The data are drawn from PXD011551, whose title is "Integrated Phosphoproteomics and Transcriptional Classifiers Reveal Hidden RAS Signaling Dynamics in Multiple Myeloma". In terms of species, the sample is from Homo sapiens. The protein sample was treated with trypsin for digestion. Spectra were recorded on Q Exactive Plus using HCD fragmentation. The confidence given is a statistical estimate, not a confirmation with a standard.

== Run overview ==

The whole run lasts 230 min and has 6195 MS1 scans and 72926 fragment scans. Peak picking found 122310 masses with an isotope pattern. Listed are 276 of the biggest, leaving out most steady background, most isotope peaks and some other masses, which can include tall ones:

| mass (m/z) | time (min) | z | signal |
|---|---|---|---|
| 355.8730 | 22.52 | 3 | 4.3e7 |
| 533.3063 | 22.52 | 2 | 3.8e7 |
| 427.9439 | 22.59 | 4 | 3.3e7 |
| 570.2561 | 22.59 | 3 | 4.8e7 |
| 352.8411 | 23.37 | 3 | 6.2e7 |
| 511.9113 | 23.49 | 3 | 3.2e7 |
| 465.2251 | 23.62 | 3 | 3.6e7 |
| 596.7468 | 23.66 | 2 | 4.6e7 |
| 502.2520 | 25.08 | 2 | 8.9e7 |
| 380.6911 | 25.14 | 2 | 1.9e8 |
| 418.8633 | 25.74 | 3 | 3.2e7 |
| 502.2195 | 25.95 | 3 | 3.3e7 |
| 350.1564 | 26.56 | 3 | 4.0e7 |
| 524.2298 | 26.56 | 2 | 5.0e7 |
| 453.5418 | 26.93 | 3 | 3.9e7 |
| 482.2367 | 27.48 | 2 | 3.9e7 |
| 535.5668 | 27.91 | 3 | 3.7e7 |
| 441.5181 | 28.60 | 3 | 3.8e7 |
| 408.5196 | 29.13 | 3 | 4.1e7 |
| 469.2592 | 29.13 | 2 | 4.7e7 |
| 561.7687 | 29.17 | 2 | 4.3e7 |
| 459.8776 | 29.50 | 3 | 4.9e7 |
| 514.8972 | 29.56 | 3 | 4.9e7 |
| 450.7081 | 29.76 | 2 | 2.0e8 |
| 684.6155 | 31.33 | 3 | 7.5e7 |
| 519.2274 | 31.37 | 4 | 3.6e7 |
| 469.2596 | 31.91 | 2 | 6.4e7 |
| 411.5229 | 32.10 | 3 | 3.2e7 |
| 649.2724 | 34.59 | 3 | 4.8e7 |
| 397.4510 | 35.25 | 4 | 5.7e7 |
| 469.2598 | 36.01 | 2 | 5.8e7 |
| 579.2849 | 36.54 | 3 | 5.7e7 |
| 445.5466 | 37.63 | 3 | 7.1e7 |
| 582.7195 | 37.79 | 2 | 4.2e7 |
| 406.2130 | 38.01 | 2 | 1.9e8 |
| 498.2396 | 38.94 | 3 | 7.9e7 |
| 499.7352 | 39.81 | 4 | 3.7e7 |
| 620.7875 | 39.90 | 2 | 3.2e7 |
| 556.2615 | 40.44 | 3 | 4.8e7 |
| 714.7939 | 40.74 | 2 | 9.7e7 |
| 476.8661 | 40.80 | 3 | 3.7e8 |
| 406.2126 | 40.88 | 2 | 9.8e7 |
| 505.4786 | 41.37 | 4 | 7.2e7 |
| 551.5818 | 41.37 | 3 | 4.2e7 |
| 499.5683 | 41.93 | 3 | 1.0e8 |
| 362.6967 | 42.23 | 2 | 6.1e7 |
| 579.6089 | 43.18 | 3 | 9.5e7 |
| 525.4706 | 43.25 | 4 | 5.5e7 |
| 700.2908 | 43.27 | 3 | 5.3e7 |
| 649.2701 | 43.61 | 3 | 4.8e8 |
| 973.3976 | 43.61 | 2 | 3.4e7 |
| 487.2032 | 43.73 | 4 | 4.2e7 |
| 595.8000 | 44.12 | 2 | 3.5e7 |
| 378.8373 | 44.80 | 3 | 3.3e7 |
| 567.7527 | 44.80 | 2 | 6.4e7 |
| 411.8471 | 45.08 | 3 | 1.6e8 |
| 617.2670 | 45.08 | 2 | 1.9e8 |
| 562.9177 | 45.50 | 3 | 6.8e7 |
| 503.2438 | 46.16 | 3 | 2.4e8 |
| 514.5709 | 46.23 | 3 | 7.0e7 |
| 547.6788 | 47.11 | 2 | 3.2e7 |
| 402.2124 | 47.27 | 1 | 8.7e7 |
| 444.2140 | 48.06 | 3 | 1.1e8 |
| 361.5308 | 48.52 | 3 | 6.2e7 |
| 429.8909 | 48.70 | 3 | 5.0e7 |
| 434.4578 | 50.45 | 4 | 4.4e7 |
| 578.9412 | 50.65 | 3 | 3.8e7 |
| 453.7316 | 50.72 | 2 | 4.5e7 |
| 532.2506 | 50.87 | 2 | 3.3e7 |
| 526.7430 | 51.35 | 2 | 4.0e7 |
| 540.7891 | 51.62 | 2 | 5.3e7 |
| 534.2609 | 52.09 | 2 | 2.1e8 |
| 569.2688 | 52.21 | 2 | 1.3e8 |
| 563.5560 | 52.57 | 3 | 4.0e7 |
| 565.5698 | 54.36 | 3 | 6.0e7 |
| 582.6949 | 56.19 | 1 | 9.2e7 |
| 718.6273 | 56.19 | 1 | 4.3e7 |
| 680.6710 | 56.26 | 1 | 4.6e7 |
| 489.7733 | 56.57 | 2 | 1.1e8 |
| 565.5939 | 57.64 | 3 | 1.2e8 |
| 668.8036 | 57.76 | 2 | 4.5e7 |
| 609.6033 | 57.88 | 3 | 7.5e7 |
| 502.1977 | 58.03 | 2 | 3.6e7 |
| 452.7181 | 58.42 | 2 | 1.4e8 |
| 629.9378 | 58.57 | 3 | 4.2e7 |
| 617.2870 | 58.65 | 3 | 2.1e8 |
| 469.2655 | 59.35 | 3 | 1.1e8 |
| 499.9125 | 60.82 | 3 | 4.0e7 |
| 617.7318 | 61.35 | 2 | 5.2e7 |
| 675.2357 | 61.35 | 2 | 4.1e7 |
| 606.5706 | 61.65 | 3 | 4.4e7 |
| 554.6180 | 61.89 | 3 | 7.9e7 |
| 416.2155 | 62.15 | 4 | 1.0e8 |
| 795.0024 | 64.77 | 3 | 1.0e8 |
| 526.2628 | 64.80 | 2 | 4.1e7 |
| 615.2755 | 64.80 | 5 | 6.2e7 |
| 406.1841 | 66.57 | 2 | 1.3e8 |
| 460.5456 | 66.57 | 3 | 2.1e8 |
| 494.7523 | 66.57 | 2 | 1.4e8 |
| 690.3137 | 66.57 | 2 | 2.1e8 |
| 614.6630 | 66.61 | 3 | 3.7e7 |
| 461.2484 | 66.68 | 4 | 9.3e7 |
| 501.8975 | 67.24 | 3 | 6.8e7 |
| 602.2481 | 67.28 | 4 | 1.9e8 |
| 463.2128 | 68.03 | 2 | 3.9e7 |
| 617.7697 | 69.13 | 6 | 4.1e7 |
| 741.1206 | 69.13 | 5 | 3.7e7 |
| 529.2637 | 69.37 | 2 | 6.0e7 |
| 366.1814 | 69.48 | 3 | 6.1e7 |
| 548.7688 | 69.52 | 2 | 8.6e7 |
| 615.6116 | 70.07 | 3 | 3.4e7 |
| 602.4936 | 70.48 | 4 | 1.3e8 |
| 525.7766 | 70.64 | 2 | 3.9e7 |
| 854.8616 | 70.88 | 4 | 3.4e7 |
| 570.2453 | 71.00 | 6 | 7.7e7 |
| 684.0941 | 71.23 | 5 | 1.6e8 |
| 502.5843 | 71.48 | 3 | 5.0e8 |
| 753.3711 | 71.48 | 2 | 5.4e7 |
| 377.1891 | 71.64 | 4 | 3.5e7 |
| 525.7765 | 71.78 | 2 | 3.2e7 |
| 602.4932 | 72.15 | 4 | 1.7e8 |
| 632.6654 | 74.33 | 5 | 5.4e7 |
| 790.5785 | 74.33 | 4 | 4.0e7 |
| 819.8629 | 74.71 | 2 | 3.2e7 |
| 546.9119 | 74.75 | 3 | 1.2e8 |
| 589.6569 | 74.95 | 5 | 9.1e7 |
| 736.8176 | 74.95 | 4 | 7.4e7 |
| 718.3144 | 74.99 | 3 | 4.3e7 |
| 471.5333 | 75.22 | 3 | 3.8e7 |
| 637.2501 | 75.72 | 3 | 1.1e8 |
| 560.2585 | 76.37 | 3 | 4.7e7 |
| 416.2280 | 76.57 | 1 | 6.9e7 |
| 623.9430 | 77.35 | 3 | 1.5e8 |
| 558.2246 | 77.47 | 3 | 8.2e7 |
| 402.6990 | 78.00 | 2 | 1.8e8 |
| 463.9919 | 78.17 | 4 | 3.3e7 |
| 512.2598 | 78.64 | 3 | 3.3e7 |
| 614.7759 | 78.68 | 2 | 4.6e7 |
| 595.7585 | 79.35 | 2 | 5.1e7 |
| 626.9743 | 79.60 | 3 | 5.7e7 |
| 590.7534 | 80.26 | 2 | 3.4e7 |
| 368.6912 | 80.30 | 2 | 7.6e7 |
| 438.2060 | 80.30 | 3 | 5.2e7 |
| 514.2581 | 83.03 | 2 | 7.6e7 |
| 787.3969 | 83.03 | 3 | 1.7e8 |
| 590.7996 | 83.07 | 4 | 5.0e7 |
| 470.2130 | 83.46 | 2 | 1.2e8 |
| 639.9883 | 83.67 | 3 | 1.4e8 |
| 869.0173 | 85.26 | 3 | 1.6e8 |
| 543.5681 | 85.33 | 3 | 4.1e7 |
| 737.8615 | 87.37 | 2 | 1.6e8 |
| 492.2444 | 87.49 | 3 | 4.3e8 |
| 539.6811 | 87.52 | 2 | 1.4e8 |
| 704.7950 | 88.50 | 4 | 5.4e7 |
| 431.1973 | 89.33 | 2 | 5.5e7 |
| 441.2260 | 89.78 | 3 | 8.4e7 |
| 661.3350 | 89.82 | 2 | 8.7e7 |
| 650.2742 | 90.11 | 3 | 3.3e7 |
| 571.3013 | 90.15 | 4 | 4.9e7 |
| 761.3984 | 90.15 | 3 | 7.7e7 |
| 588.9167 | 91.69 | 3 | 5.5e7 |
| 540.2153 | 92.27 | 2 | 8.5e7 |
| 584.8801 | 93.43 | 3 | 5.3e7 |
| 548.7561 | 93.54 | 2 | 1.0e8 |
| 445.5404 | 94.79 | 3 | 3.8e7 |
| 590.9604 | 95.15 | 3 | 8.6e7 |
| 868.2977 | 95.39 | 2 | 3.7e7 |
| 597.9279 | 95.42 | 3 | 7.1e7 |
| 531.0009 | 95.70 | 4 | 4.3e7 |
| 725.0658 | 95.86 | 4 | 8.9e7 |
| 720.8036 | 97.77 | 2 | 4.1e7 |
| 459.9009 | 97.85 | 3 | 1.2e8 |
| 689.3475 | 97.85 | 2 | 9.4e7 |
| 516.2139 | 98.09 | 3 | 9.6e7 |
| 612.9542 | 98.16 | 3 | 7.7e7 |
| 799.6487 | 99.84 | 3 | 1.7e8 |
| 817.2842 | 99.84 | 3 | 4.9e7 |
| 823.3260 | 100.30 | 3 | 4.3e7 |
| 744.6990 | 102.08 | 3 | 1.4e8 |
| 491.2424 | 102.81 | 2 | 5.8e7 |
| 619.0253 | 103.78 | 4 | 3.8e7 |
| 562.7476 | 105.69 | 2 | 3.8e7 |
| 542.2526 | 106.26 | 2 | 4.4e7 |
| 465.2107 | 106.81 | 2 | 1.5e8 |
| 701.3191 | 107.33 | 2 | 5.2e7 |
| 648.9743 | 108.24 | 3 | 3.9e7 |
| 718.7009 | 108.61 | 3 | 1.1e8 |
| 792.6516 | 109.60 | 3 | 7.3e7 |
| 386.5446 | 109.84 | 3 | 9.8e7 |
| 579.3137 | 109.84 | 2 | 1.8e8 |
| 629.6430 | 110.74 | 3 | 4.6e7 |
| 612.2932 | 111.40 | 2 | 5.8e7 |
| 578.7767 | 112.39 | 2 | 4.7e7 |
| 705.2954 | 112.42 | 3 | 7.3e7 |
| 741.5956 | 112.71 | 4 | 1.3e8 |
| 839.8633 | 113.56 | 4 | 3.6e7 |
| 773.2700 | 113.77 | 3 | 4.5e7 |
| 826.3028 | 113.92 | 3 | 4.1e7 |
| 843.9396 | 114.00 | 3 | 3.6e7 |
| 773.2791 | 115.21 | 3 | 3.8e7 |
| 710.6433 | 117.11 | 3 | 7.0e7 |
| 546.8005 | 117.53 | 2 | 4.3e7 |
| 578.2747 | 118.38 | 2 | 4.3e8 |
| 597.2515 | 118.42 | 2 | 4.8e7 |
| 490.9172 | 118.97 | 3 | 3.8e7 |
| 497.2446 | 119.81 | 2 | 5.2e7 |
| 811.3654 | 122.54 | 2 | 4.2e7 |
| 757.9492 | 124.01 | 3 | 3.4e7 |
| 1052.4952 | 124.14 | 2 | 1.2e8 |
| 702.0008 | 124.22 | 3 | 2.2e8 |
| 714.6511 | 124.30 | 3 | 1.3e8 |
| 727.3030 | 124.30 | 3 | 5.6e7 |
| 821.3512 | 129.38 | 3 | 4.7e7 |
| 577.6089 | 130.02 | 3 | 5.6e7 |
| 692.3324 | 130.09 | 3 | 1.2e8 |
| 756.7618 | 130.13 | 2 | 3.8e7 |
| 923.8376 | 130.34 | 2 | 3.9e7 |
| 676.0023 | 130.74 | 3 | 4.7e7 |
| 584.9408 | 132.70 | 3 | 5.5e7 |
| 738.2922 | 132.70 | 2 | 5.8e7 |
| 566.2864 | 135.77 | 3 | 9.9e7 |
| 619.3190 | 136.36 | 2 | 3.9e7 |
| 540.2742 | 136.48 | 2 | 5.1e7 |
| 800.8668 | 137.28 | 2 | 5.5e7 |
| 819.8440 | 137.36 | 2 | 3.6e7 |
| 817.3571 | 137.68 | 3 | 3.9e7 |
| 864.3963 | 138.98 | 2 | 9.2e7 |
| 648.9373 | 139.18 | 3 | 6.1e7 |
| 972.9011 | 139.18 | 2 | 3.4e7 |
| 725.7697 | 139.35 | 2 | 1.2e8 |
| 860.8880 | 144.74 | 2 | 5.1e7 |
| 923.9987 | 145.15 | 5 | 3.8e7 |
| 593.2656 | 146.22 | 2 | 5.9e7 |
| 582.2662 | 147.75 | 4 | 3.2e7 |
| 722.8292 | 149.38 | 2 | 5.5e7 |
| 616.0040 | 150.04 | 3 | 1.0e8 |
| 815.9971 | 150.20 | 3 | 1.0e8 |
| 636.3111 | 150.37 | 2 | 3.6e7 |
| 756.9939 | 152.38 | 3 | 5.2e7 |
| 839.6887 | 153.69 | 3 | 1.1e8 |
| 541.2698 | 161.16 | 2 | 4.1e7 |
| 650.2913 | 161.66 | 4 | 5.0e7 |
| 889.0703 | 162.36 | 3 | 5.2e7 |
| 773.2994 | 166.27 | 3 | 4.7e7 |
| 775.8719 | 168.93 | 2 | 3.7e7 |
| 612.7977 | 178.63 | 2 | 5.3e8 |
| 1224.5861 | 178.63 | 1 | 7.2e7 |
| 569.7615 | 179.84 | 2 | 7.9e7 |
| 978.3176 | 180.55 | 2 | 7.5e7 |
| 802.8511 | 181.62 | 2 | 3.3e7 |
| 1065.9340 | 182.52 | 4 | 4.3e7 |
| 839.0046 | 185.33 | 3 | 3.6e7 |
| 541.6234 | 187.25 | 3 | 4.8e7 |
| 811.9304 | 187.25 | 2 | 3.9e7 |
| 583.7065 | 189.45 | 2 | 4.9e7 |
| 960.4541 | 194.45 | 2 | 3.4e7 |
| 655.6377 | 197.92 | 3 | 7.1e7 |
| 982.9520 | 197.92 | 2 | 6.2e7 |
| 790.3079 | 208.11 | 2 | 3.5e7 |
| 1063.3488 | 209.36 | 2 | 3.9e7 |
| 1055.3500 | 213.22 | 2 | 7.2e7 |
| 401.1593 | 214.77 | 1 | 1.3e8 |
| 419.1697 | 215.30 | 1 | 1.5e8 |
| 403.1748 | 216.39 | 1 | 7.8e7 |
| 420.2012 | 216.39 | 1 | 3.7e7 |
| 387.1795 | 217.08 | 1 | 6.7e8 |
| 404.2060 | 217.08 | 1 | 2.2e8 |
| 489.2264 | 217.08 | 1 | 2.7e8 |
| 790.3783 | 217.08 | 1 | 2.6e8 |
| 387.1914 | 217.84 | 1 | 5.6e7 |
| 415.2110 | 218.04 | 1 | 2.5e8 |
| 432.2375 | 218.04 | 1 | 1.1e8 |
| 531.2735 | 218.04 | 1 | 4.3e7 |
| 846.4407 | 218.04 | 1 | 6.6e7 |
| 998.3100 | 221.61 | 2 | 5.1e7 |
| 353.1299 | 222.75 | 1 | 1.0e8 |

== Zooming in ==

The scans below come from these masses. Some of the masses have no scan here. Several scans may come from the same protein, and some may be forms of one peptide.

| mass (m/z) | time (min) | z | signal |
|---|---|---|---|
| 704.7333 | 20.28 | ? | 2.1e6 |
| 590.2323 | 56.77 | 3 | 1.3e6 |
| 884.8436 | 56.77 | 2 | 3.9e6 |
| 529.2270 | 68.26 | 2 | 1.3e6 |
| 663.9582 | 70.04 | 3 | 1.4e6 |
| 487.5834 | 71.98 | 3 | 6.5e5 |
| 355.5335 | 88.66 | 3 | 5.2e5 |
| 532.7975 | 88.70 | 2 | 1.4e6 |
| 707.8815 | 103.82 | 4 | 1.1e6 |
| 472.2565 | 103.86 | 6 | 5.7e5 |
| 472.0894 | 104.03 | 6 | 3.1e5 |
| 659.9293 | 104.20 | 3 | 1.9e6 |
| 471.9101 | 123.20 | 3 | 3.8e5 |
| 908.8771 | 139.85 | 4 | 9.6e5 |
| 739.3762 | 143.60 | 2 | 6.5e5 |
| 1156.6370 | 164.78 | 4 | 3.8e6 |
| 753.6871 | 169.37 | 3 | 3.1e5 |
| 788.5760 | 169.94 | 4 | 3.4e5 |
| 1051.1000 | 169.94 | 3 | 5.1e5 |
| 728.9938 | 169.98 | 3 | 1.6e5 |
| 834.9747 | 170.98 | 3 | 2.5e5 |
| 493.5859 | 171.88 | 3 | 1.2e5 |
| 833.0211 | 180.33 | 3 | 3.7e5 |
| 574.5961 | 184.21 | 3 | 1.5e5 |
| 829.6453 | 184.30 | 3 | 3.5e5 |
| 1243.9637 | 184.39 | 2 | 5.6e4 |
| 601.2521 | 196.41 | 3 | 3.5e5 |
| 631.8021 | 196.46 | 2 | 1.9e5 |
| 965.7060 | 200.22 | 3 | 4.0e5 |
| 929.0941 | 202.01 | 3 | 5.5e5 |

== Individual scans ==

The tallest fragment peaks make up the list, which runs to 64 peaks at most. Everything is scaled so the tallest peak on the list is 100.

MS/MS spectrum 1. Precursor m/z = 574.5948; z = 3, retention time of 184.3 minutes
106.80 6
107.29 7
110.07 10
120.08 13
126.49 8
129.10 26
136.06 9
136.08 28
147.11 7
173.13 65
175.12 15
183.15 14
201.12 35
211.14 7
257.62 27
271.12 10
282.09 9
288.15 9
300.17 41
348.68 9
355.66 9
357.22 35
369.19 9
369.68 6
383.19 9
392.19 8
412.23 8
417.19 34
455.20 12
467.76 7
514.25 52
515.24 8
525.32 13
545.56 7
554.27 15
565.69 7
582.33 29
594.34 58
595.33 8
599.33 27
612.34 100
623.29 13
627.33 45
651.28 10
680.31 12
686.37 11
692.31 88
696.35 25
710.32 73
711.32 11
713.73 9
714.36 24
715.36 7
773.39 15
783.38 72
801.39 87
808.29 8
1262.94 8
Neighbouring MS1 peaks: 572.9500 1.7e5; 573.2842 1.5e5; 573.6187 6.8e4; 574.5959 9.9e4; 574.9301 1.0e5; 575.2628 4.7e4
Top candidate: MREPLSSISS[+79.9663]VRS[+79.9663]I, 0.85; else MREPLSSIS[+79.9663]SVRS[+79.9663]I, 0.15
Protein: Sphingosine 1-phosphate receptor 4 (S1PR4, O95977)
Peak labels (first sequence):
455.20  y3
554.27  y4
808.29  y6
288.15  b2
417.19  b3
514.25  b4
257.62  b4++
627.33  b5
714.36  b6
801.39  b7
201.12  y2-H3PO4
357.22  y3-H3PO4
623.29  y5-H3PO4
710.32  y6-H3PO4
355.66  y6-H3PO4++
271.12  b2-NH3
696.35  b6-H2O
348.68  b6-H2O++
783.38  b7-H2O
392.19  b7-H2O++
686.37  a6
773.39  a7
183.15  int. PL-CO
211.14  int. PL

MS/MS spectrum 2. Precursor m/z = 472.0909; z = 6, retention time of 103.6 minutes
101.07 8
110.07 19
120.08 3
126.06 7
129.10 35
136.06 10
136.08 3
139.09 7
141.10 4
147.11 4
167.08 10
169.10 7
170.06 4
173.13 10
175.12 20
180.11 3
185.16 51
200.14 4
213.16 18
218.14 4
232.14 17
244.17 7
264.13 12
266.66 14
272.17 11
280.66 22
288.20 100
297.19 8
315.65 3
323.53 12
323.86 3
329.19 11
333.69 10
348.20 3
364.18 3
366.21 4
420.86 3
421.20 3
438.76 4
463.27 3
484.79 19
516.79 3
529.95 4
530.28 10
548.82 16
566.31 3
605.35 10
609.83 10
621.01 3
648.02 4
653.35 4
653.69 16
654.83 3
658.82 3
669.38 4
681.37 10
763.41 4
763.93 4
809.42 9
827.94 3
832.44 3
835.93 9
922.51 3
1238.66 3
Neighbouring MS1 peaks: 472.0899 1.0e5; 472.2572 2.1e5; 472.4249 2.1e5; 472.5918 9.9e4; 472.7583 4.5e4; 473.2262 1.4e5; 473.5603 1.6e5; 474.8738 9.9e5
Top candidate: VIPAKS[+79.9663]PPPPTHSTQLGAPSRKPDLR, 0.80; else none of these, 0.20
Protein: Myocyte-specific enhancer factor 2D (MEF2D, Q14814), if the peptide is right
Peak labels:
175.12  y1
288.20  y2
484.79  y8++
323.53  y8+++
548.82  y10++
366.21  y10+++
605.35  y11++
669.38  y12++
763.41  y14++
621.01  y17+++
653.35  y18+++
213.16  b2
185.16  a2
566.31  prec^5
141.10  int. PA-CO
169.10  int. PA
200.14  int. AK
297.19  int. PAK
681.37  int. PSRKPD
101.07  imm(Q)
110.07  imm(H)

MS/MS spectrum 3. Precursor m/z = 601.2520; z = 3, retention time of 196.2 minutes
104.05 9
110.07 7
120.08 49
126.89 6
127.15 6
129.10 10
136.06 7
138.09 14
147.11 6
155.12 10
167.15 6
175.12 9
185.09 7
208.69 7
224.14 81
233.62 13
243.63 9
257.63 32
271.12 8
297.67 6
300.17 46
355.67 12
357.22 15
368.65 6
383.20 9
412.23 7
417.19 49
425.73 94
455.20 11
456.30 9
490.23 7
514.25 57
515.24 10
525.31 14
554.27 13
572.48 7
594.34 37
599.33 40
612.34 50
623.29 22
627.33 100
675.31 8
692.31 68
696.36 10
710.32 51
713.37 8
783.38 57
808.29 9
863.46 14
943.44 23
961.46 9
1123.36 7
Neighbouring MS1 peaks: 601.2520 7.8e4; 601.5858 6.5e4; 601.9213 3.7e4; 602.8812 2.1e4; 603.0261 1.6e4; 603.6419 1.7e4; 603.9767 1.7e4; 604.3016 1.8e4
Against scan 1, this peptide measures about 79.97 Da heavier. Recurring here: scan 1's b3, b4, b4++, b5, y3 and y4.
Top candidate: MREPLS[+79.9663]SISS[+79.9663]VRS[+79.9663]I, 0.50; else MREPLSS[+79.9663]ISS[+79.9663]VRS[+79.9663]I, 0.35; else MREPLS[+79.9663]SIS[+79.9663]SVRS[+79.9663]I, 0.05
Protein: Sphingosine 1-phosphate receptor 4 (S1PR4, O95977)
Peak labels (first sequence):
455.20  y3
554.27  y4
417.19  b3
514.25  b4
257.63  b4++
627.33  b5
357.22  y3-H3PO4
456.30  y4-H3PO4
623.29  y5-H3PO4
710.32  y6-H3PO4
355.67  y6-H3PO4++
271.12  b2-NH3
783.38  b7-H3PO4
599.33  a5
104.05  imm(M)

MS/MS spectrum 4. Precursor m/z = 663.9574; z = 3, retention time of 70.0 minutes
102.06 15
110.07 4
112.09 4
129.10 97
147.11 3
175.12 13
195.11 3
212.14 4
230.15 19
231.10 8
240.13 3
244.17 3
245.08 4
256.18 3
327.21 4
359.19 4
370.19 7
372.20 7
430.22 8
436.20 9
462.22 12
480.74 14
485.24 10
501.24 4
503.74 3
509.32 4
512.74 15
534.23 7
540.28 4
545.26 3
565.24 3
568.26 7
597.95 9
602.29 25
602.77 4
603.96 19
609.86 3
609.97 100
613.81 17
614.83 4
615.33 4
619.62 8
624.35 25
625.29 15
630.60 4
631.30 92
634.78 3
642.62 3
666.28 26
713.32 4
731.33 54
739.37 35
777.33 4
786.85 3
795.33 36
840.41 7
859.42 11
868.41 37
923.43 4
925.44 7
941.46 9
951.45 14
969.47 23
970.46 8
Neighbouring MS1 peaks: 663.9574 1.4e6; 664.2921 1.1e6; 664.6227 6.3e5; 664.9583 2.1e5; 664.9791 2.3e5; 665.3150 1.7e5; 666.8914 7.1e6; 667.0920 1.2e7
Top candidate: RVALS[+79.9663]DDETKETENM[+15.9949]R, 0.99
Protein: DNA polymerase delta subunit 3 (POLD3, Q15054)
Peak labels:
175.12  y1
436.20  y3
565.24  y4
666.28  y5
795.33  y6
923.43  y7
462.22  y7++
512.74  y8++
634.78  y10++
256.18  b2
327.21  b3
534.23  b9++
713.32  b12++
372.20  y3-CH4SO
501.24  y4-CH4SO
602.29  y5-CH4SO
731.33  y6-CH4SO
777.33  y6-H2O
430.22  y7-CH4SO++
480.74  y8-CH4SO++
503.74  y8-H2O++
568.26  y9-H2O++
602.77  y10-CH4SO++
212.14  b4-NH3++
509.32  b5-H3PO4
624.35  b6-H3PO4
739.37  b7-H3PO4
370.19  b7-H3PO4++
868.41  b8-H3PO4
969.47  b9-H3PO4
485.24  b9-H3PO4++
613.81  b11-H3PO4++
631.30  prec-H3PO4+++
642.62  prec-CH4SO+++
230.15  int. TK
231.10  int. ET
245.08  int. DE
359.19  int. ETK
102.06  imm(E)
112.09  imm(R-NH3)

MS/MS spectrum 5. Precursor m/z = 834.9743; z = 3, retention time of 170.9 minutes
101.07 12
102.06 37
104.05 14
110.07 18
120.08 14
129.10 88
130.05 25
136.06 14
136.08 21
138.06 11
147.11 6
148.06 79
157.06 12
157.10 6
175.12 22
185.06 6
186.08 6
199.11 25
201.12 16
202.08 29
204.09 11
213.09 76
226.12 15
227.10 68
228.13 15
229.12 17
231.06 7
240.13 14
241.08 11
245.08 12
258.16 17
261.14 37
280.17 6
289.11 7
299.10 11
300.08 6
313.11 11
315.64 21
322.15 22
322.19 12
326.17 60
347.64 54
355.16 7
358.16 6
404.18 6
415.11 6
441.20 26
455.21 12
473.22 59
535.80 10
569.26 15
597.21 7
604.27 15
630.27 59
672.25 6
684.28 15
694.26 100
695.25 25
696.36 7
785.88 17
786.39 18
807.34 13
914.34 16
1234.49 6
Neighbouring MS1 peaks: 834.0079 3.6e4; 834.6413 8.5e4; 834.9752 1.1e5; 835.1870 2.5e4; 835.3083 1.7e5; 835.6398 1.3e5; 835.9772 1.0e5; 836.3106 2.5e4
Top candidate: SNSSYLGSDEMGS[+79.9663]GDELPC[+57.0215]DM[+15.9949]R, 0.65; else SNSS[+79.9663]YLGSDEMGSGDELPC[+57.0215]DM[+15.9949]R, 0.15; else none of these, 0.20
Protein: Phosphatidylinositol 3,4,5-trisphosphate-dependent Rac exchanger 1 protein (PREX1, Q8TCU6), if the peptide is right
Peak labels (first sequence):
175.12  y1
322.15  y2
597.21  y4
694.26  y5
347.64  y5++
807.34  y6
404.18  y6++
202.08  b2
289.11  b3
258.16  y2-CH4SO
630.27  y5-CH4SO
315.64  y5-CH4SO++
1234.49  y11-H3PO4
185.06  b2-NH3
358.16  int. DEL
455.21  int. DELP
102.06  imm(E)
104.05  imm(M)
136.08  imm(Y)

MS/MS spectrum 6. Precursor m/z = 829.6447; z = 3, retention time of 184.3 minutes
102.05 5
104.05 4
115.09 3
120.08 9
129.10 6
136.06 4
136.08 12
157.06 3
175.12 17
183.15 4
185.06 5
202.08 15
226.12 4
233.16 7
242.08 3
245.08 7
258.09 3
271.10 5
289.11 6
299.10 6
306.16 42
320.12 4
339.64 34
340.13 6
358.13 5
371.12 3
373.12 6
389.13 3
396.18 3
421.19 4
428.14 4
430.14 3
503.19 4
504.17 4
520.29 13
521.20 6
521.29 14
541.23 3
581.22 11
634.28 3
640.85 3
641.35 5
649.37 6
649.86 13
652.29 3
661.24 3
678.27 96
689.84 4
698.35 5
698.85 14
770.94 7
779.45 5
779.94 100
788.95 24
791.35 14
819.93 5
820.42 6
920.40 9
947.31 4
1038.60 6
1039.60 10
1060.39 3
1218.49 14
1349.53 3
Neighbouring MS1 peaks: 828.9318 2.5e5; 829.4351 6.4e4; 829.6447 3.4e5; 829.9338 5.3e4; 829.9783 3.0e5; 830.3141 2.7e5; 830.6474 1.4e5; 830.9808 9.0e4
Top candidate: SNSSYLGSDEMGS[+79.9663]GDELPC[+57.0215]DMR, 0.98
Protein: Phosphatidylinositol 3,4,5-trisphosphate-dependent Rac exchanger 1 protein (PREX1, Q8TCU6)
Peak labels:
175.12  y1
306.16  y2
421.19  y3
581.22  y4
678.27  y5
339.64  y5++
791.35  y6
396.18  y6++
920.40  y7
202.08  b2
289.11  b3
652.29  b6
661.24  y5-NH3
1218.49  y11-H3PO4
1349.53  y12-H3PO4
185.06  b2-NH3
271.10  b3-H2O
358.13  b4-H2O
521.20  b5-H2O
634.28  b6-H2O
245.08  int. DE
258.09  int. PC[+57.0215]
373.12  int. PC[+57.0215]D
389.13  int. GSDE
102.05  imm(E)
104.05  imm(M)
136.08  imm(Y)

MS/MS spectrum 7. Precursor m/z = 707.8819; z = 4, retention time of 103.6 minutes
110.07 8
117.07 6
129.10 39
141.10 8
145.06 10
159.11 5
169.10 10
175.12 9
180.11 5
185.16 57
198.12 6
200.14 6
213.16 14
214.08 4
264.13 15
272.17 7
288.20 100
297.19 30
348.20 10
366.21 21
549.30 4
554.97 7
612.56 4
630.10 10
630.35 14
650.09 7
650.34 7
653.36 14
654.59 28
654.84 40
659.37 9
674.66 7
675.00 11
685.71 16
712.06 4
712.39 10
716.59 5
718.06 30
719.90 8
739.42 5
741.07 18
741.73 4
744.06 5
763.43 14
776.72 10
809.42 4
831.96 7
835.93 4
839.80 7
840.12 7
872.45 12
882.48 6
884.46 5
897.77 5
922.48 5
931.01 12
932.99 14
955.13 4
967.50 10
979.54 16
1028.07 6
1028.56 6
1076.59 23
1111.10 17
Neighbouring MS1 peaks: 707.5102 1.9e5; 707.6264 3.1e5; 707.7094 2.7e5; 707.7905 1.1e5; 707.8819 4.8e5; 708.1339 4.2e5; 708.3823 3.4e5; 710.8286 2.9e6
Top candidate: VIPAKS[+79.9663]PPPPTHSTQLGAPSRKPDLR with an M+1 precursor, 0.99
Protein: Myocyte-specific enhancer factor 2D (MEF2D, Q14814)
Peak labels:
175.12  y1
288.20  y2
366.21  y10+++
719.90  y13++
763.43  y14++
831.96  y15++
554.97  y15+++
882.48  y16++
931.01  y17++
979.54  y18++
653.36  y18+++
1028.07  y19++
685.71  y19+++
1076.59  y20++
718.06  y20+++
872.45  y24+++
654.59  y24++++
213.16  b2
967.50  b9
1111.10  y21-H3PO4++
185.16  a2
141.10  int. PA-CO
169.10  int. PA
200.14  int. AK
297.19  int. PAK
110.07  imm(H)
654.84  y24++++ 13C

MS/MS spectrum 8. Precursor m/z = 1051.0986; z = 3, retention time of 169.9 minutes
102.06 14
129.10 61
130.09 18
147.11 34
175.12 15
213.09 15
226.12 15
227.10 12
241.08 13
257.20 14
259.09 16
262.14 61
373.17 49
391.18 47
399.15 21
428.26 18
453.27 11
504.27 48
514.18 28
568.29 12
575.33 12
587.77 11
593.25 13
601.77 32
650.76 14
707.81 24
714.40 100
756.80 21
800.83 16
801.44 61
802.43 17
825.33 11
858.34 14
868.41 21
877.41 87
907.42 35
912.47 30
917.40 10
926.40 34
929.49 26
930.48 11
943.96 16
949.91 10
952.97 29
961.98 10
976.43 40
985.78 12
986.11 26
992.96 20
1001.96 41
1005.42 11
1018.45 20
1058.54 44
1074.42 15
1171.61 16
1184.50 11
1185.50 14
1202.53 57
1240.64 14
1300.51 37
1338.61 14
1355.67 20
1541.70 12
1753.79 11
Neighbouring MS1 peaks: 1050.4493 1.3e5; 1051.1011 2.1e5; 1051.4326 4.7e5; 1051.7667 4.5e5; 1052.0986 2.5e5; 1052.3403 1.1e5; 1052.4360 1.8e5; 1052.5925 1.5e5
Top candidate: KKGFNGC[+57.0215]DS[+79.9663]PEPDGEDS[+79.9663]LEQSPLLEDK, 0.99
Protein: Myocyte-specific enhancer factor 2D (MEF2D, Q14814)
Peak labels:
147.11  y1
262.14  y2
391.18  y3
504.27  y4
714.40  y6
801.44  y7
929.49  y8
1058.54  y9
1171.61  y10
1338.61  y11
926.40  y16++
257.20  b2
129.10  b2++
575.33  b5
907.42  b8
1074.42  b9
1300.51  b11
650.76  b11++
756.80  b13++
130.09  y1-NH3
373.17  y3-H2O
912.47  y8-NH3
1240.64  y11-H3PO4
1355.67  y12-H3PO4
877.41  y16-H3PO4++
917.40  y16-H2O++
976.43  b9-H3PO4
1202.53  b11-H3PO4
601.77  b11-H3PO4++
707.81  b13-H3PO4++
800.83  b15-H3PO4++
858.34  b16-H3PO4++
1018.45  prec-H3PO4+++
213.09  int. PD
227.10  int. PE
399.15  int. EPDG
453.27  int. PLLE
514.18  int. PDGED
568.29  int. PLLED
102.06  imm(E)

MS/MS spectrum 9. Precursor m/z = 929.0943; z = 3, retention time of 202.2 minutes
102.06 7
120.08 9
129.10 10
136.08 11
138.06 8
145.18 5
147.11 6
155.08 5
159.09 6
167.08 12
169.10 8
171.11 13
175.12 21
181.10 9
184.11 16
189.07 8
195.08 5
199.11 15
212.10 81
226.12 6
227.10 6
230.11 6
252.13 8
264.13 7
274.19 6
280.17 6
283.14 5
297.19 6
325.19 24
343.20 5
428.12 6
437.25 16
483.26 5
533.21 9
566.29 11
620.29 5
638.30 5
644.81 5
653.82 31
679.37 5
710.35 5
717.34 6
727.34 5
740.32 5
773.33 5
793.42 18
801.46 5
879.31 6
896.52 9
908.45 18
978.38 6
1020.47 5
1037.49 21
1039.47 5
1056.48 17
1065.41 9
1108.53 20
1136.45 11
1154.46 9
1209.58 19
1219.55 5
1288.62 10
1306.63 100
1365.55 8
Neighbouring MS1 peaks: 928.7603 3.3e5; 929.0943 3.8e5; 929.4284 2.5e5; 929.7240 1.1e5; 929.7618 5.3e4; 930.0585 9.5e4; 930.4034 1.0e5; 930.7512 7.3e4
Top candidate: unassigned

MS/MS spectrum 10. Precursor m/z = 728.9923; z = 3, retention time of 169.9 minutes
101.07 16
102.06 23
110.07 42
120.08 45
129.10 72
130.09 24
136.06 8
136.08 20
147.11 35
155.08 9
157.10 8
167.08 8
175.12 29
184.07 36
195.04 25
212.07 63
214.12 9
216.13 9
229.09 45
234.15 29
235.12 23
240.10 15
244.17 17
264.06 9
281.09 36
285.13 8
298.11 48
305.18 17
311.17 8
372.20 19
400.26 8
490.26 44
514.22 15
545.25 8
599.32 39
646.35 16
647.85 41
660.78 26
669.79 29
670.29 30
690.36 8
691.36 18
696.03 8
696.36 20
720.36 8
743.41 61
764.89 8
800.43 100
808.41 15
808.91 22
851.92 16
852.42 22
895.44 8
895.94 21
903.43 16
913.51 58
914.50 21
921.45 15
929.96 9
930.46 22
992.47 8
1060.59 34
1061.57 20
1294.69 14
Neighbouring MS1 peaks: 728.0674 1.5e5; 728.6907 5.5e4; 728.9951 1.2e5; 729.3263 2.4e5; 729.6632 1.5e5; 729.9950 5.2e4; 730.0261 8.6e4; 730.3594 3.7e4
Top candidate: NNS[+79.9663]SSSFSPHFLGPGVGGAASK, 0.70; else NNSS[+79.9663]SSFSPHFLGPGVGGAASK, 0.15; else none of these, 0.15
Protein: 3'-5' RNA nuclease TATDN2 (TATDN2, Q93075)
Peak labels (first sequence):
147.11  y1
234.15  y2
305.18  y3
490.26  y6
646.35  y8
743.41  y9
372.20  y9++
800.43  y10
913.51  y11
1060.59  y12
599.32  y13++
1294.69  y14
647.85  y14++
691.36  y15++
764.89  y16++
808.41  y17++
851.92  y18++
895.44  y19++
229.09  b2
129.10  y1-H2O
130.09  y1-NH3
216.13  y2-H2O
929.96  y20-H3PO4++
212.07  b2-NH3
298.11  b3-H3PO4
514.22  b10-H3PO4++
155.08  int. GP
157.10  int. GV
214.12  int. GVG
235.12  int. PH
285.13  int. HF
311.17  int. GPGV
110.07  imm(H)
120.08  imm(F)
808.91  y17++ 13C
852.42  y18++ 13C

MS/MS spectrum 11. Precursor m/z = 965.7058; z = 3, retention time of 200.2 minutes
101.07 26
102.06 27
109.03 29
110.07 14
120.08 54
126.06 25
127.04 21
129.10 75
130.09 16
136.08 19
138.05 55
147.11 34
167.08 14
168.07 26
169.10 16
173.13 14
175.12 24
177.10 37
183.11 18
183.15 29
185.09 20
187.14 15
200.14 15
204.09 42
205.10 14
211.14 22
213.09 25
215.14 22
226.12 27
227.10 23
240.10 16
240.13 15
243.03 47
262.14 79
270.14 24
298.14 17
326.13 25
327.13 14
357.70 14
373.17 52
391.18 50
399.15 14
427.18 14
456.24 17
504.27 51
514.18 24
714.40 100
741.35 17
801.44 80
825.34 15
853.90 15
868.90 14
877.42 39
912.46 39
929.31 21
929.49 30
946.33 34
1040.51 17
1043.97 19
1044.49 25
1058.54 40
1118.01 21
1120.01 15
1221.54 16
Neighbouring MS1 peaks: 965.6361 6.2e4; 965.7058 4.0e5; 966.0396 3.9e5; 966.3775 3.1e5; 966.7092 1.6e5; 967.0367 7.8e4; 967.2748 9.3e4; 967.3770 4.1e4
Against scan 8, the neutral mass is about 256.18 Da lighter. Shared peaks include that scan's y1, y2, y3, y4, y6, y7, y8 and y9.
Top candidate: GFNGC[+57.0215]DS[+79.9663]PEPDGEDS[+79.9663]LEQSPLLEDK, 0.90
Protein: Myocyte-specific enhancer factor 2D (MEF2D, Q14814)
Peak labels:
147.11  y1
262.14  y2
391.18  y3
504.27  y4
714.40  y6
357.70  y6++
801.44  y7
929.49  y8
1058.54  y9
205.10  b2
129.10  y1-H2O
130.09  y1-NH3
373.17  y3-H2O
912.46  y8-NH3
456.24  y8-H2O++
877.42  y16-H3PO4++
946.33  b9-H3PO4
177.10  a2
167.08  int. SP-H2O
183.15  int. PL-CO
185.09  int. SP
211.14  int. PL
213.09  int. PD
227.10  int. PE
399.15  int. EPDG
514.18  int. PDGED
101.07  imm(Q)
102.06  imm(E)
120.08  imm(F)

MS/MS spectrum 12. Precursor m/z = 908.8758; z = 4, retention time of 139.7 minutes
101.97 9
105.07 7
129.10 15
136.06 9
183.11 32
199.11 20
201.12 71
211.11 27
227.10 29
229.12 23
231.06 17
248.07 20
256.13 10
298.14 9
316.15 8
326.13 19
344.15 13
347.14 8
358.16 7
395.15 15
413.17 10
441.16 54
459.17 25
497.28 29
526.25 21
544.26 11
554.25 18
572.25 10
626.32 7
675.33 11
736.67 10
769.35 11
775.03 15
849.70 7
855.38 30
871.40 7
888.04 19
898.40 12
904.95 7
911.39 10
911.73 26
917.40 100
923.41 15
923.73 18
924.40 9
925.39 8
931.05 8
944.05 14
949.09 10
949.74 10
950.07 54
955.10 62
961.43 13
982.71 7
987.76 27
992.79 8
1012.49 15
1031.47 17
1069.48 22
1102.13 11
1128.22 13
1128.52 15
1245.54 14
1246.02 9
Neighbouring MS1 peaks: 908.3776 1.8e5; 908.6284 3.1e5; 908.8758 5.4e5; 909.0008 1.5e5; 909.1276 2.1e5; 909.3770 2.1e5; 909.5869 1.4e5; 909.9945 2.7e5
Top candidate: EVDDILGEGS[+79.9663]DDS[+79.9663]DSEKRRPEEQEEEPQPR with an M+2 precursor, 0.85; else none of these, 0.15
Protein: RNA polymerase II subunit A C-terminal domain phosphatase (CTDP1, Q9Y5B0)
Peak labels:
497.28  y4
626.32  y5
1012.49  y16++
675.33  y16+++
769.35  y18+++
982.71  y24+++
229.12  b2
344.15  b3
459.17  b4
572.25  b5
871.40  b8
211.11  b2-H2O
326.13  b3-H2O
441.16  b4-H2O
554.25  b5-H2O
201.12  a2
316.15  a3
544.26  a5

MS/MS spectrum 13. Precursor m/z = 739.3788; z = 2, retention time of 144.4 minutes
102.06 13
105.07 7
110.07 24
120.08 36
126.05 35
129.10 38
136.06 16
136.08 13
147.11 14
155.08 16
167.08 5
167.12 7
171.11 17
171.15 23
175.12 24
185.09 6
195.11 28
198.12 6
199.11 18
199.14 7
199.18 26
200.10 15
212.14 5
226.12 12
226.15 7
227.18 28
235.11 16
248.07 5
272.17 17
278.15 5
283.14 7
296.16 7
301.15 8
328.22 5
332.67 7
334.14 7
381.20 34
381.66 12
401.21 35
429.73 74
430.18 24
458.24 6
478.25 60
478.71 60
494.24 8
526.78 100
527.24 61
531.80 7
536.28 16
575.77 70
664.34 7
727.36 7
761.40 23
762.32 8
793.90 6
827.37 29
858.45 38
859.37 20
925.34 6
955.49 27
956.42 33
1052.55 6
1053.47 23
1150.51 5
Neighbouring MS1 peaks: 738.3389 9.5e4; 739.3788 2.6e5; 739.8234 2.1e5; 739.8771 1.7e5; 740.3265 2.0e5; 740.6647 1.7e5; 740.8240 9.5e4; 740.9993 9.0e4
Top candidate: LITPPPPPPS[+79.9663]PER, 0.99
Protein: Proline-rich protein 11 (PRR11, Q96HE9)
Peak labels:
175.12  y1
401.21  y3
762.32  y6
381.66  y6++
859.37  y7
430.18  y7++
956.42  y8
478.71  y8++
1053.47  y9
527.24  y9++
1150.51  y10
575.77  y10++
227.18  b2
328.22  b3
664.34  y6-H3PO4
332.67  y6-H3PO4++
761.40  y7-H3PO4
381.20  y7-H3PO4++
858.45  y8-H3PO4
429.73  y8-H3PO4++
955.49  y9-H3PO4
478.25  y9-H3PO4++
1052.55  y10-H3PO4
526.78  y10-H3PO4++
199.18  a2
167.12  int. PP-CO
171.11  int. TP-CO
195.11  int. PP
199.11  int. TP
278.15  int. TPP-H2O
296.16  int. TPP
102.06  imm(E)

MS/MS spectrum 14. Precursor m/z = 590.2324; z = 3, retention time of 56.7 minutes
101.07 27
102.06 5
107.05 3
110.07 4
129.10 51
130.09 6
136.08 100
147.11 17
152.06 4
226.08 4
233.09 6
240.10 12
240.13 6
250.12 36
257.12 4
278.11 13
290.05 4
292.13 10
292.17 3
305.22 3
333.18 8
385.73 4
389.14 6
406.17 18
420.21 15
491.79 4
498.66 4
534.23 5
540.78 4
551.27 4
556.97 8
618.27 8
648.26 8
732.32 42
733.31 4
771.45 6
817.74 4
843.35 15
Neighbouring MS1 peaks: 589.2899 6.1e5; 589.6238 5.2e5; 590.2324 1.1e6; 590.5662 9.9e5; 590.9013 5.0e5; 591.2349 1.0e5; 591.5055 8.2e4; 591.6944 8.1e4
Top candidate: NYQQNYQNS[+79.9663]ESGEK, 0.95
Protein: Y-box-binding protein 1 (YBX1, P67809)
Peak labels:
147.11  y1
333.18  y3
420.21  y4
278.11  b2
406.17  b3
534.23  b4
129.10  y1-H2O
130.09  y1-NH3
618.27  y6-H3PO4
732.32  y7-H3PO4
389.14  b3-NH3
250.12  a2
257.12  int. QQ
101.07  imm(Q)
102.06  imm(E)
136.08  imm(Y)

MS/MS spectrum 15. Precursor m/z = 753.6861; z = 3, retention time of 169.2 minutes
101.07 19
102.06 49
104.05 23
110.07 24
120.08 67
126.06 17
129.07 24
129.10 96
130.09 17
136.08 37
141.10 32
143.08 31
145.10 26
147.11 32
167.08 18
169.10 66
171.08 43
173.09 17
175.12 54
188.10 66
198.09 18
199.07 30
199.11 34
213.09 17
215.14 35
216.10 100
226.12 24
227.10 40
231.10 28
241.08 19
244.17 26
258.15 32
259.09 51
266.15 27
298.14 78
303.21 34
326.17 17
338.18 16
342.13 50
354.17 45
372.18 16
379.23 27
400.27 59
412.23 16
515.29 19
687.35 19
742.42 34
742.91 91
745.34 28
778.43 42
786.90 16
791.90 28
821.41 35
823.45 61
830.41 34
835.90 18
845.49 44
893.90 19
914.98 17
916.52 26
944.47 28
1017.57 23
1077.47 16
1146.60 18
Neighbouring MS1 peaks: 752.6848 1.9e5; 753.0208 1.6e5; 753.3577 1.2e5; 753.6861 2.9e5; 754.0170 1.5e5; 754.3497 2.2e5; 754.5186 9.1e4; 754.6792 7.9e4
Top candidate: NTSGLPAEPESVSS[+79.9663]PPTLHMK, 0.60; else NTSGLPAEPESVS[+79.9663]SPPTLHMK, 0.20; else NTSGLPAEPES[+79.9663]VSSPPTLHMK, 0.05
Protein: MAX gene-associated protein (MGA, Q8IWI9)
Peak labels (first sequence):
147.11  y1
823.45  y7
412.23  y7++
1077.47  y9
745.34  y13++
893.90  y16++
216.10  b2
129.10  y1-H2O
130.09  y1-NH3
198.09  b2-H2O
199.07  b2-NH3
188.10  a2
258.15  int. SGL
298.14  int. PAE
102.06  imm(E)
104.05  imm(M)
110.07  imm(H)

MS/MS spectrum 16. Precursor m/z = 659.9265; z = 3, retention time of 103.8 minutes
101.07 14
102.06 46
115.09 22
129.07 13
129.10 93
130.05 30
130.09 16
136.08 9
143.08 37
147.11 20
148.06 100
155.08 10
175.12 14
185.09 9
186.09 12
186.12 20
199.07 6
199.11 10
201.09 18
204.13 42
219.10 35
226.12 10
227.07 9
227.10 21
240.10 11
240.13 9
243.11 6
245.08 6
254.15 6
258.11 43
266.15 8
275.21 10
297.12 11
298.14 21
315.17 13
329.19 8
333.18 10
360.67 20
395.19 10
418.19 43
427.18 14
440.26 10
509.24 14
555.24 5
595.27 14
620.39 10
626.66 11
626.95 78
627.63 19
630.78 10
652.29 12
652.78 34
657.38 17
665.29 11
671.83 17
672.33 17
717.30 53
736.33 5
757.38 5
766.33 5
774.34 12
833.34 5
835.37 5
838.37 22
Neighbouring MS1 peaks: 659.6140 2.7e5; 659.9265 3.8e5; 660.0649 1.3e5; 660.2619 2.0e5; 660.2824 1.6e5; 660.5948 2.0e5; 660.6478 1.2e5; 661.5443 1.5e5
Top candidate: AADPPAENSS[+79.9663]APEAEQGGAE, 0.65; else AADPPAENS[+79.9663]SAPEAEQGGAE, 0.25
Protein: Y-box-binding protein 1 (YBX1, P67809)
Peak labels (first sequence):
148.06  y1
219.10  y2
143.08  b2
258.11  b3
652.29  b7
766.33  b8
130.05  y1-H2O
201.09  y2-H2O
240.10  b3-H2O
115.09  a2
186.09  int. GGA
243.11  int. QGG
266.15  int. PPA
298.14  int. PAE
395.19  int. PPAE
427.18  int. PEAE
509.24  int. PPAEN
555.24  int. PEAEQ
101.07  imm(Q)
102.06  imm(E)

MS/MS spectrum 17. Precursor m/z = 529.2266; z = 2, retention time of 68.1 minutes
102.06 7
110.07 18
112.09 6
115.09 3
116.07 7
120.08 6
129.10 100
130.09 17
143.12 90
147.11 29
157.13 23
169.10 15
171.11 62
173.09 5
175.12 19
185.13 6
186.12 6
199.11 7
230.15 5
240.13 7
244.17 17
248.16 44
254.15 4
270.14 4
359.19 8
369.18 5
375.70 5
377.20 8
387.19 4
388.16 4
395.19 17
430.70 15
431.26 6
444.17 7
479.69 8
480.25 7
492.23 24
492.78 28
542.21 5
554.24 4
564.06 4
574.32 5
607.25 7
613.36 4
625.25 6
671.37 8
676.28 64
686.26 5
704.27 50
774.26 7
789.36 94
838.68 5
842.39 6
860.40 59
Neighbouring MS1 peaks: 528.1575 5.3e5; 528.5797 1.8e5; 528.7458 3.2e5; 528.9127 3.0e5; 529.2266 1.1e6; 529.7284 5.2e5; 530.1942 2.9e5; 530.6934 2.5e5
Top candidate: VALS[+79.9663]DDETK, 0.99
Protein: DNA polymerase delta subunit 3 (POLD3, Q15054)
Peak labels:
147.11  y1
248.16  y2
377.20  y3
492.23  y4
607.25  y5
774.26  y6
444.17  y7++
479.69  y8++
171.11  b2
129.10  y1-H2O
130.09  y1-NH3
230.15  y2-H2O
359.19  y3-H2O
676.28  y6-H3PO4
789.36  y7-H3PO4
395.19  y7-H3PO4++
860.40  y8-H3PO4
430.70  y8-H3PO4++
143.12  a2
157.13  int. AL-CO
185.13  int. AL
102.06  imm(E)

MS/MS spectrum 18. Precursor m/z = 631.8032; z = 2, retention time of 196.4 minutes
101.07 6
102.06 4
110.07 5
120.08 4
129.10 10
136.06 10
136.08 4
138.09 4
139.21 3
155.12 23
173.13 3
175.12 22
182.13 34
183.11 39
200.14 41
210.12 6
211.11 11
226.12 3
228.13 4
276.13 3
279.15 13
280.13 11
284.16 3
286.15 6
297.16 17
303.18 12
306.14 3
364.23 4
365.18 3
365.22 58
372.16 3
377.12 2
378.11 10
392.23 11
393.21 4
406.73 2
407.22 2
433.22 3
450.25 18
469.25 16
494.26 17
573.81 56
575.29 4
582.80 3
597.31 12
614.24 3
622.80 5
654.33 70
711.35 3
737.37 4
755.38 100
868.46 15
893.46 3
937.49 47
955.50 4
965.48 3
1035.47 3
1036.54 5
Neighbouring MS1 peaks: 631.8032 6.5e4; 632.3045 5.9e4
Top candidate: QVS[+79.9663]ITGFFQR, 0.99
Protein: DNA polymerase delta subunit 3 (POLD3, Q15054)
Peak labels:
175.12  y1
303.18  y2
450.25  y3
597.31  y4
654.33  y5
755.38  y6
868.46  y7
1035.47  y8
228.13  b2
286.15  y2-NH3
433.22  y3-NH3
737.37  y6-H2O
937.49  y8-H3PO4
469.25  y8-H3PO4++
1036.54  y9-H3PO4
210.12  b2-H2O
211.11  b2-NH3
297.16  b3-H3PO4
377.12  b3-H2O
378.11  b3-NH3
101.07  a1
200.14  a2
582.80  prec-H3PO4++
622.80  prec-H2O++
276.13  int. FQ
306.14  int. TGF
120.08  imm(F)

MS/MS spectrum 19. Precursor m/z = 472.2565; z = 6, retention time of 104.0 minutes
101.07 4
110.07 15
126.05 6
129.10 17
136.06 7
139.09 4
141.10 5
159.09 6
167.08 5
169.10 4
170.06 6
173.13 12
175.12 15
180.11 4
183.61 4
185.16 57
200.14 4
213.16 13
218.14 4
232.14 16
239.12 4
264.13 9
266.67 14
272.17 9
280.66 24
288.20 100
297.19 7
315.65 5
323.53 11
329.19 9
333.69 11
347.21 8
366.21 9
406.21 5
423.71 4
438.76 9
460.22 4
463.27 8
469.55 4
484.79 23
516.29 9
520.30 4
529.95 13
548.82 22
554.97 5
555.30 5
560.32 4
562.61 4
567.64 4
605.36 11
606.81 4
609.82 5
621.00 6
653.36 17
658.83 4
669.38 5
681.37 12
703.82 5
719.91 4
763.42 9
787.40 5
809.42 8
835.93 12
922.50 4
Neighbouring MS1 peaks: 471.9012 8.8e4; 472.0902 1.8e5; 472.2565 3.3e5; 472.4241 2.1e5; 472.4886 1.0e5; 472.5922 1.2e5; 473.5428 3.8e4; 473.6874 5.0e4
Top candidate: VIPAKS[+79.9663]PPPPTHSTQLGAPSRKPDLR with an M+1 precursor, 0.90; else VIPAKSPPPPT[+79.9663]HSTQLGAPSRKPDLR with an M+1 precursor, 0.05
Protein: Myocyte-specific enhancer factor 2D (MEF2D, Q14814)
Peak labels (first sequence):
175.12  y1
288.20  y2
484.79  y8++
323.53  y8+++
520.30  y9++
347.21  y9+++
548.82  y10++
366.21  y10+++
605.36  y11++
669.38  y12++
719.91  y13++
763.42  y14++
554.97  y15+++
621.00  y17+++
653.36  y18+++
213.16  b2
185.16  a2
141.10  int. PA-CO
169.10  int. PA
200.14  int. AK
239.12  int. TH
297.19  int. PAK
681.37  int. PSRKPD
101.07  imm(Q)
110.07  imm(H)
555.30  y15+++ 13C

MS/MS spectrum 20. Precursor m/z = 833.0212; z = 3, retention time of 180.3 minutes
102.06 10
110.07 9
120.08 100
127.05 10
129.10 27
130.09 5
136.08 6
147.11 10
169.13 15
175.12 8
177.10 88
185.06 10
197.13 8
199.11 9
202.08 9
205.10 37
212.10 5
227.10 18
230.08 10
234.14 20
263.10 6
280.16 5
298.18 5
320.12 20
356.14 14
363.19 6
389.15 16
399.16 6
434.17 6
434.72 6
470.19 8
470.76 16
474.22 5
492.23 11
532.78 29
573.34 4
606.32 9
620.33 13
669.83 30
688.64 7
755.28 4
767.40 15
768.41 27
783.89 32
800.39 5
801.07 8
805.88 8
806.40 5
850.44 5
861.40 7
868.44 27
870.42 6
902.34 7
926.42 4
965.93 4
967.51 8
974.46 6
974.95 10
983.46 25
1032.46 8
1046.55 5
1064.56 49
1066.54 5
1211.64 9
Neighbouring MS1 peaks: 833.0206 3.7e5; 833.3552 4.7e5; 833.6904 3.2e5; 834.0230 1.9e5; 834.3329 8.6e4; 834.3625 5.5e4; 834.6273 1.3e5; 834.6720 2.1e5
Top candidate: GFDNPEENS[+79.9663]SEFPVTFKEESK, 0.55; else GFDNPEENSS[+79.9663]EFPVTFKEESK, 0.45
Protein: MAX gene-associated protein (MGA, Q8IWI9)
Peak labels (first sequence):
147.11  y1
234.14  y2
363.19  y3
492.23  y4
620.33  y5
767.40  y6
868.44  y7
434.72  y7++
967.51  y8
1064.56  y9
532.78  y9++
1211.64  y10
606.32  y10++
1032.46  y17++
205.10  b2
320.12  b3
434.17  b4
129.10  y1-H2O
130.09  y1-NH3
474.22  y4-H2O
850.44  y7-H2O
1046.55  y9-H2O
805.88  y14-H3PO4++
983.46  y17-H3PO4++
177.10  a2
169.13  int. PV-CO
197.13  int. PV
199.11  int. PE-CO
202.08  int. DN-CO
212.10  int. NP
227.10  int. PE
230.08  int. DN
263.10  int. FD
280.16  int. PVT-H2O
298.18  int. PVT
356.14  int. PEE
470.19  int. NPEE
573.34  int. PVTFK
102.06  imm(E)
120.08  imm(F)

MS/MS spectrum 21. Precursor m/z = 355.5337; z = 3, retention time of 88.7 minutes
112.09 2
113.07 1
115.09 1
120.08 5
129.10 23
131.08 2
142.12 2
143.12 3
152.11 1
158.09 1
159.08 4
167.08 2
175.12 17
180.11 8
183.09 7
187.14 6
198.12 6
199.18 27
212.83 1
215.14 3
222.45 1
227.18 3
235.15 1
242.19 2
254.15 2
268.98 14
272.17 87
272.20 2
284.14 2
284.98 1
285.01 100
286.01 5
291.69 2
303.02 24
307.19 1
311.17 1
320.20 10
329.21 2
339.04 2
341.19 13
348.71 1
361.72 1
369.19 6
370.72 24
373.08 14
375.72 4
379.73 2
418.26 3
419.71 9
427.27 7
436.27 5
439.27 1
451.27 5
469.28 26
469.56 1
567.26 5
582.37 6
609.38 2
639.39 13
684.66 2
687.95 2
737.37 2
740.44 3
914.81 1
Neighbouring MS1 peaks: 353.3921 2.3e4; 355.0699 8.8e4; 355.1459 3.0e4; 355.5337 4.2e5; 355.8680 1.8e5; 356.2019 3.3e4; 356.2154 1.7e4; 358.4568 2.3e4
Top candidate: LLTGIKS[+79.9663]PR, 0.99
Protein: MAX gene-associated protein (MGA, Q8IWI9)
Peak labels:
175.12  y1
272.17  y2
567.26  y4
284.14  y4++
737.37  y6
369.19  y6++
419.71  y7++
227.18  b2
158.09  y1-NH3
341.19  y3-H3PO4
469.28  y4-H3PO4
235.15  y4-H3PO4++
582.37  y5-H3PO4
291.69  y5-H3PO4++
639.39  y6-H3PO4
320.20  y6-H3PO4++
740.44  y7-H3PO4
370.72  y7-H3PO4++
427.27  y8-H3PO4++
199.18  a2
131.08  int. TG-CO
159.08  int. TG
187.14  int. LT-CO
215.14  int. LT
242.19  int. IK
112.09  imm(R-NH3)

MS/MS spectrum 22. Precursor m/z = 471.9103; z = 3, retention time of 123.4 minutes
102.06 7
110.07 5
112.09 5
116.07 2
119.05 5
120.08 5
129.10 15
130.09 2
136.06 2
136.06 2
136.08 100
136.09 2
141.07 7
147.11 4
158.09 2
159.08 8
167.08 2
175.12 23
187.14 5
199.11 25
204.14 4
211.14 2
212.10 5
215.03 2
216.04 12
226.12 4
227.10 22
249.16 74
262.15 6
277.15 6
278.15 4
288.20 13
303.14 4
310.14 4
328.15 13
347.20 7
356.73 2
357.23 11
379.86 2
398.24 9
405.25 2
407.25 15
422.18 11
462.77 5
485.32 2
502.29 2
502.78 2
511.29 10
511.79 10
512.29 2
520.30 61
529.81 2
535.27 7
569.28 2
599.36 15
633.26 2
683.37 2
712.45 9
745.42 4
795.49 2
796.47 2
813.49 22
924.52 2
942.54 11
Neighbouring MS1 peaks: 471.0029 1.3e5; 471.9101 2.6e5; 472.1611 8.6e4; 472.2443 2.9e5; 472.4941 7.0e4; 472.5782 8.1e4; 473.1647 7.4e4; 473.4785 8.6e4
Top candidate: YIPETLNKS[+79.9663]IR, 0.99
Protein: Tyrosine-protein kinase JAK1 (JAK1, P23458)
Peak labels:
175.12  y1
288.20  y2
569.28  y9++
379.86  y9+++
277.15  b2
158.09  y1-NH3
357.23  y3-H3PO4
485.32  y4-H3PO4
599.36  y5-H3PO4
712.45  y6-H3PO4
356.73  y6-H3PO4++
813.49  y7-H3PO4
407.25  y7-H3PO4++
942.54  y8-H3PO4
520.30  y9-H3PO4++
249.16  a2
199.11  int. PE-CO
211.14  int. IP
227.10  int. PE
310.14  int. PET-H2O
328.15  int. PET
683.37  int. PETLNK
102.06  imm(E)
112.09  imm(R-NH3)
136.08  imm(Y)

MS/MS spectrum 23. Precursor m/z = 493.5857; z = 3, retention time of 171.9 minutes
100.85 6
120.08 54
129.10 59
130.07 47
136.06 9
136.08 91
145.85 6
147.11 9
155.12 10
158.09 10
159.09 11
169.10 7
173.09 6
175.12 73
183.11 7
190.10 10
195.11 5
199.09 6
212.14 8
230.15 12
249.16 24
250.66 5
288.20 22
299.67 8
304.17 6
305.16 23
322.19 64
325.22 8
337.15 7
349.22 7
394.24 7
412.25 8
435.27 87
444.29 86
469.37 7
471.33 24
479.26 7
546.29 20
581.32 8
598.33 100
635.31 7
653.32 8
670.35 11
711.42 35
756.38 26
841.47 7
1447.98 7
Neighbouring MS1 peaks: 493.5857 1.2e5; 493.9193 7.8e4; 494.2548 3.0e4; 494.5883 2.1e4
Top candidate: TKS[+79.9663]INGSLYIFR, 0.50; else TKSINGS[+79.9663]LYIFR, 0.45
Protein: Phosphatidylinositol 3,4,5-trisphosphate-dependent Rac exchanger 1 protein (PREX1, Q8TCU6)
Peak labels (first sequence):
175.12  y1
322.19  y2
435.27  y3
598.33  y4
299.67  y4++
711.42  y5
230.15  b2
158.09  y1-NH3
305.16  y2-NH3
212.14  b2-H2O
412.25  b4-H3PO4
670.35  b7-H3PO4
120.08  imm(F)
136.08  imm(Y)

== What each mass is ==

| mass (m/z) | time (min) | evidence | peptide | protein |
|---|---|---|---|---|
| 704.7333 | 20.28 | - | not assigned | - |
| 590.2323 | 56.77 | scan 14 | NYQQNYQNS[+79.9663]ESGEK | YBX1 |
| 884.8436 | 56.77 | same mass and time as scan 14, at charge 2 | NYQQNYQNS[+79.9663]ESGEK | YBX1 |
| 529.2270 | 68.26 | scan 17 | VALS[+79.9663]DDETK | POLD3 |
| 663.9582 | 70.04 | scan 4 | RVALS[+79.9663]DDETKETENM[+15.9949]R | POLD3 |
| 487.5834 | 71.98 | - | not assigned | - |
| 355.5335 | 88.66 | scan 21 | LLTGIKS[+79.9663]PR | MGA |
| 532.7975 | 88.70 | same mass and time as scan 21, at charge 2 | LLTGIKS[+79.9663]PR | MGA |
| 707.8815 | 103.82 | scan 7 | VIPAKS[+79.9663]PPPPTHSTQLGAPSRKPDLR with an M+1 precursor | MEF2D |
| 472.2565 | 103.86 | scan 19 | VIPAKS[+79.9663]PPPPTHSTQLGAPSRKPDLR with an M+1 precursor (site uncertain) | MEF2D |
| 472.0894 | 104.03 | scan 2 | VIPAKS[+79.9663]PPPPTHSTQLGAPSRKPDLR (uncertain) | MEF2D, if the peptide is right |
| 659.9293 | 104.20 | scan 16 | AADPPAENSS[+79.9663]APEAEQGGAE (site uncertain) | YBX1 |
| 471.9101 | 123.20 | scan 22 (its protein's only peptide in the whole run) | YIPETLNKS[+79.9663]IR | JAK1 (rests on one peptide) |
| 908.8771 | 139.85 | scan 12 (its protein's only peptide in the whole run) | EVDDILGEGS[+79.9663]DDS[+79.9663]DSEKRRPEEQEEEPQPR with an M+2 precursor | CTDP1 (rests on one peptide) |
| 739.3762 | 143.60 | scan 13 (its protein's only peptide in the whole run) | LITPPPPPPS[+79.9663]PER | PRR11 (rests on one peptide) |
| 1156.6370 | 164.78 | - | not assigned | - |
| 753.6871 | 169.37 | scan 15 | NTSGLPAEPESVSS[+79.9663]PPTLHMK (site uncertain) | MGA |
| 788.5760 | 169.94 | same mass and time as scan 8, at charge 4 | KKGFNGC[+57.0215]DS[+79.9663]PEPDGEDS[+79.9663]LEQSPLLEDK | MEF2D |
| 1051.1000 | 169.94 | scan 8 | KKGFNGC[+57.0215]DS[+79.9663]PEPDGEDS[+79.9663]LEQSPLLEDK | MEF2D |
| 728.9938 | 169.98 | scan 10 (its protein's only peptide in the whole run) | NNS[+79.9663]SSSFSPHFLGPGVGGAASK (site uncertain) | TATDN2 (rests on one peptide) |
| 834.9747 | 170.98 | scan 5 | SNSSYLGSDEMGS[+79.9663]GDELPC[+57.0215]DM[+15.9949]R (uncertain) | PREX1, if the peptide is right |
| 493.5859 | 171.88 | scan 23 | TKS[+79.9663]INGSLYIFR (site uncertain) | PREX1 |
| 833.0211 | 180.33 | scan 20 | GFDNPEENS[+79.9663]SEFPVTFKEESK (site uncertain) | MGA |
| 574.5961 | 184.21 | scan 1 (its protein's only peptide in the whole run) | MREPLSSISS[+79.9663]VRS[+79.9663]I (site uncertain) | S1PR4 (rests on one peptide) |
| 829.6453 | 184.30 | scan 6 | SNSSYLGSDEMGS[+79.9663]GDELPC[+57.0215]DMR | PREX1 |
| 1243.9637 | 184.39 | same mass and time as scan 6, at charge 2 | SNSSYLGSDEMGS[+79.9663]GDELPC[+57.0215]DMR | PREX1 |
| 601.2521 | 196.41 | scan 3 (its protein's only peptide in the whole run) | MREPLS[+79.9663]SISS[+79.9663]VRS[+79.9663]I (site uncertain) | S1PR4 (rests on one peptide) |
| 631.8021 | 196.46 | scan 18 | QVS[+79.9663]ITGFFQR | POLD3 |
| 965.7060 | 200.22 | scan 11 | GFNGC[+57.0215]DS[+79.9663]PEPDGEDS[+79.9663]LEQSPLLEDK | MEF2D |
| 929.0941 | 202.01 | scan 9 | not assigned | - |

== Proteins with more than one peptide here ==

- Scans 4, 17 and 18: 3 peptides of DNA polymerase delta subunit 3 (POLD3, Q15054). These scans cover residues 303-318 and 456-465 of its 466 residues.
- Scans 6 and 23: 2 peptides of Phosphatidylinositol 3,4,5-trisphosphate-dependent Rac exchanger 1 protein (PREX1, Q8TCU6). These scans cover residues 317-328 and 1188-1209 of its 1659 residues. Scan 5 may belong here too.
- Scans 7, 8, 11 and 19: 3 peptides of Myocyte-specific enhancer factor 2D (MEF2D, Q14814). These scans cover residues 90-116 and 246-271 of its 521 residues. Scan 2 may belong here too.
- Scans 14 and 16: 2 peptides of Y-box-binding protein 1 (YBX1, P67809). These scans cover residues 157-170 and 305-324 of its 324 residues.
- Scans 15, 20 and 21: 3 peptides of MAX gene-associated protein (MGA, Q8IWI9). These scans cover residues 1202-1210, 2119-2139 and 2950-2970 of its 3065 residues.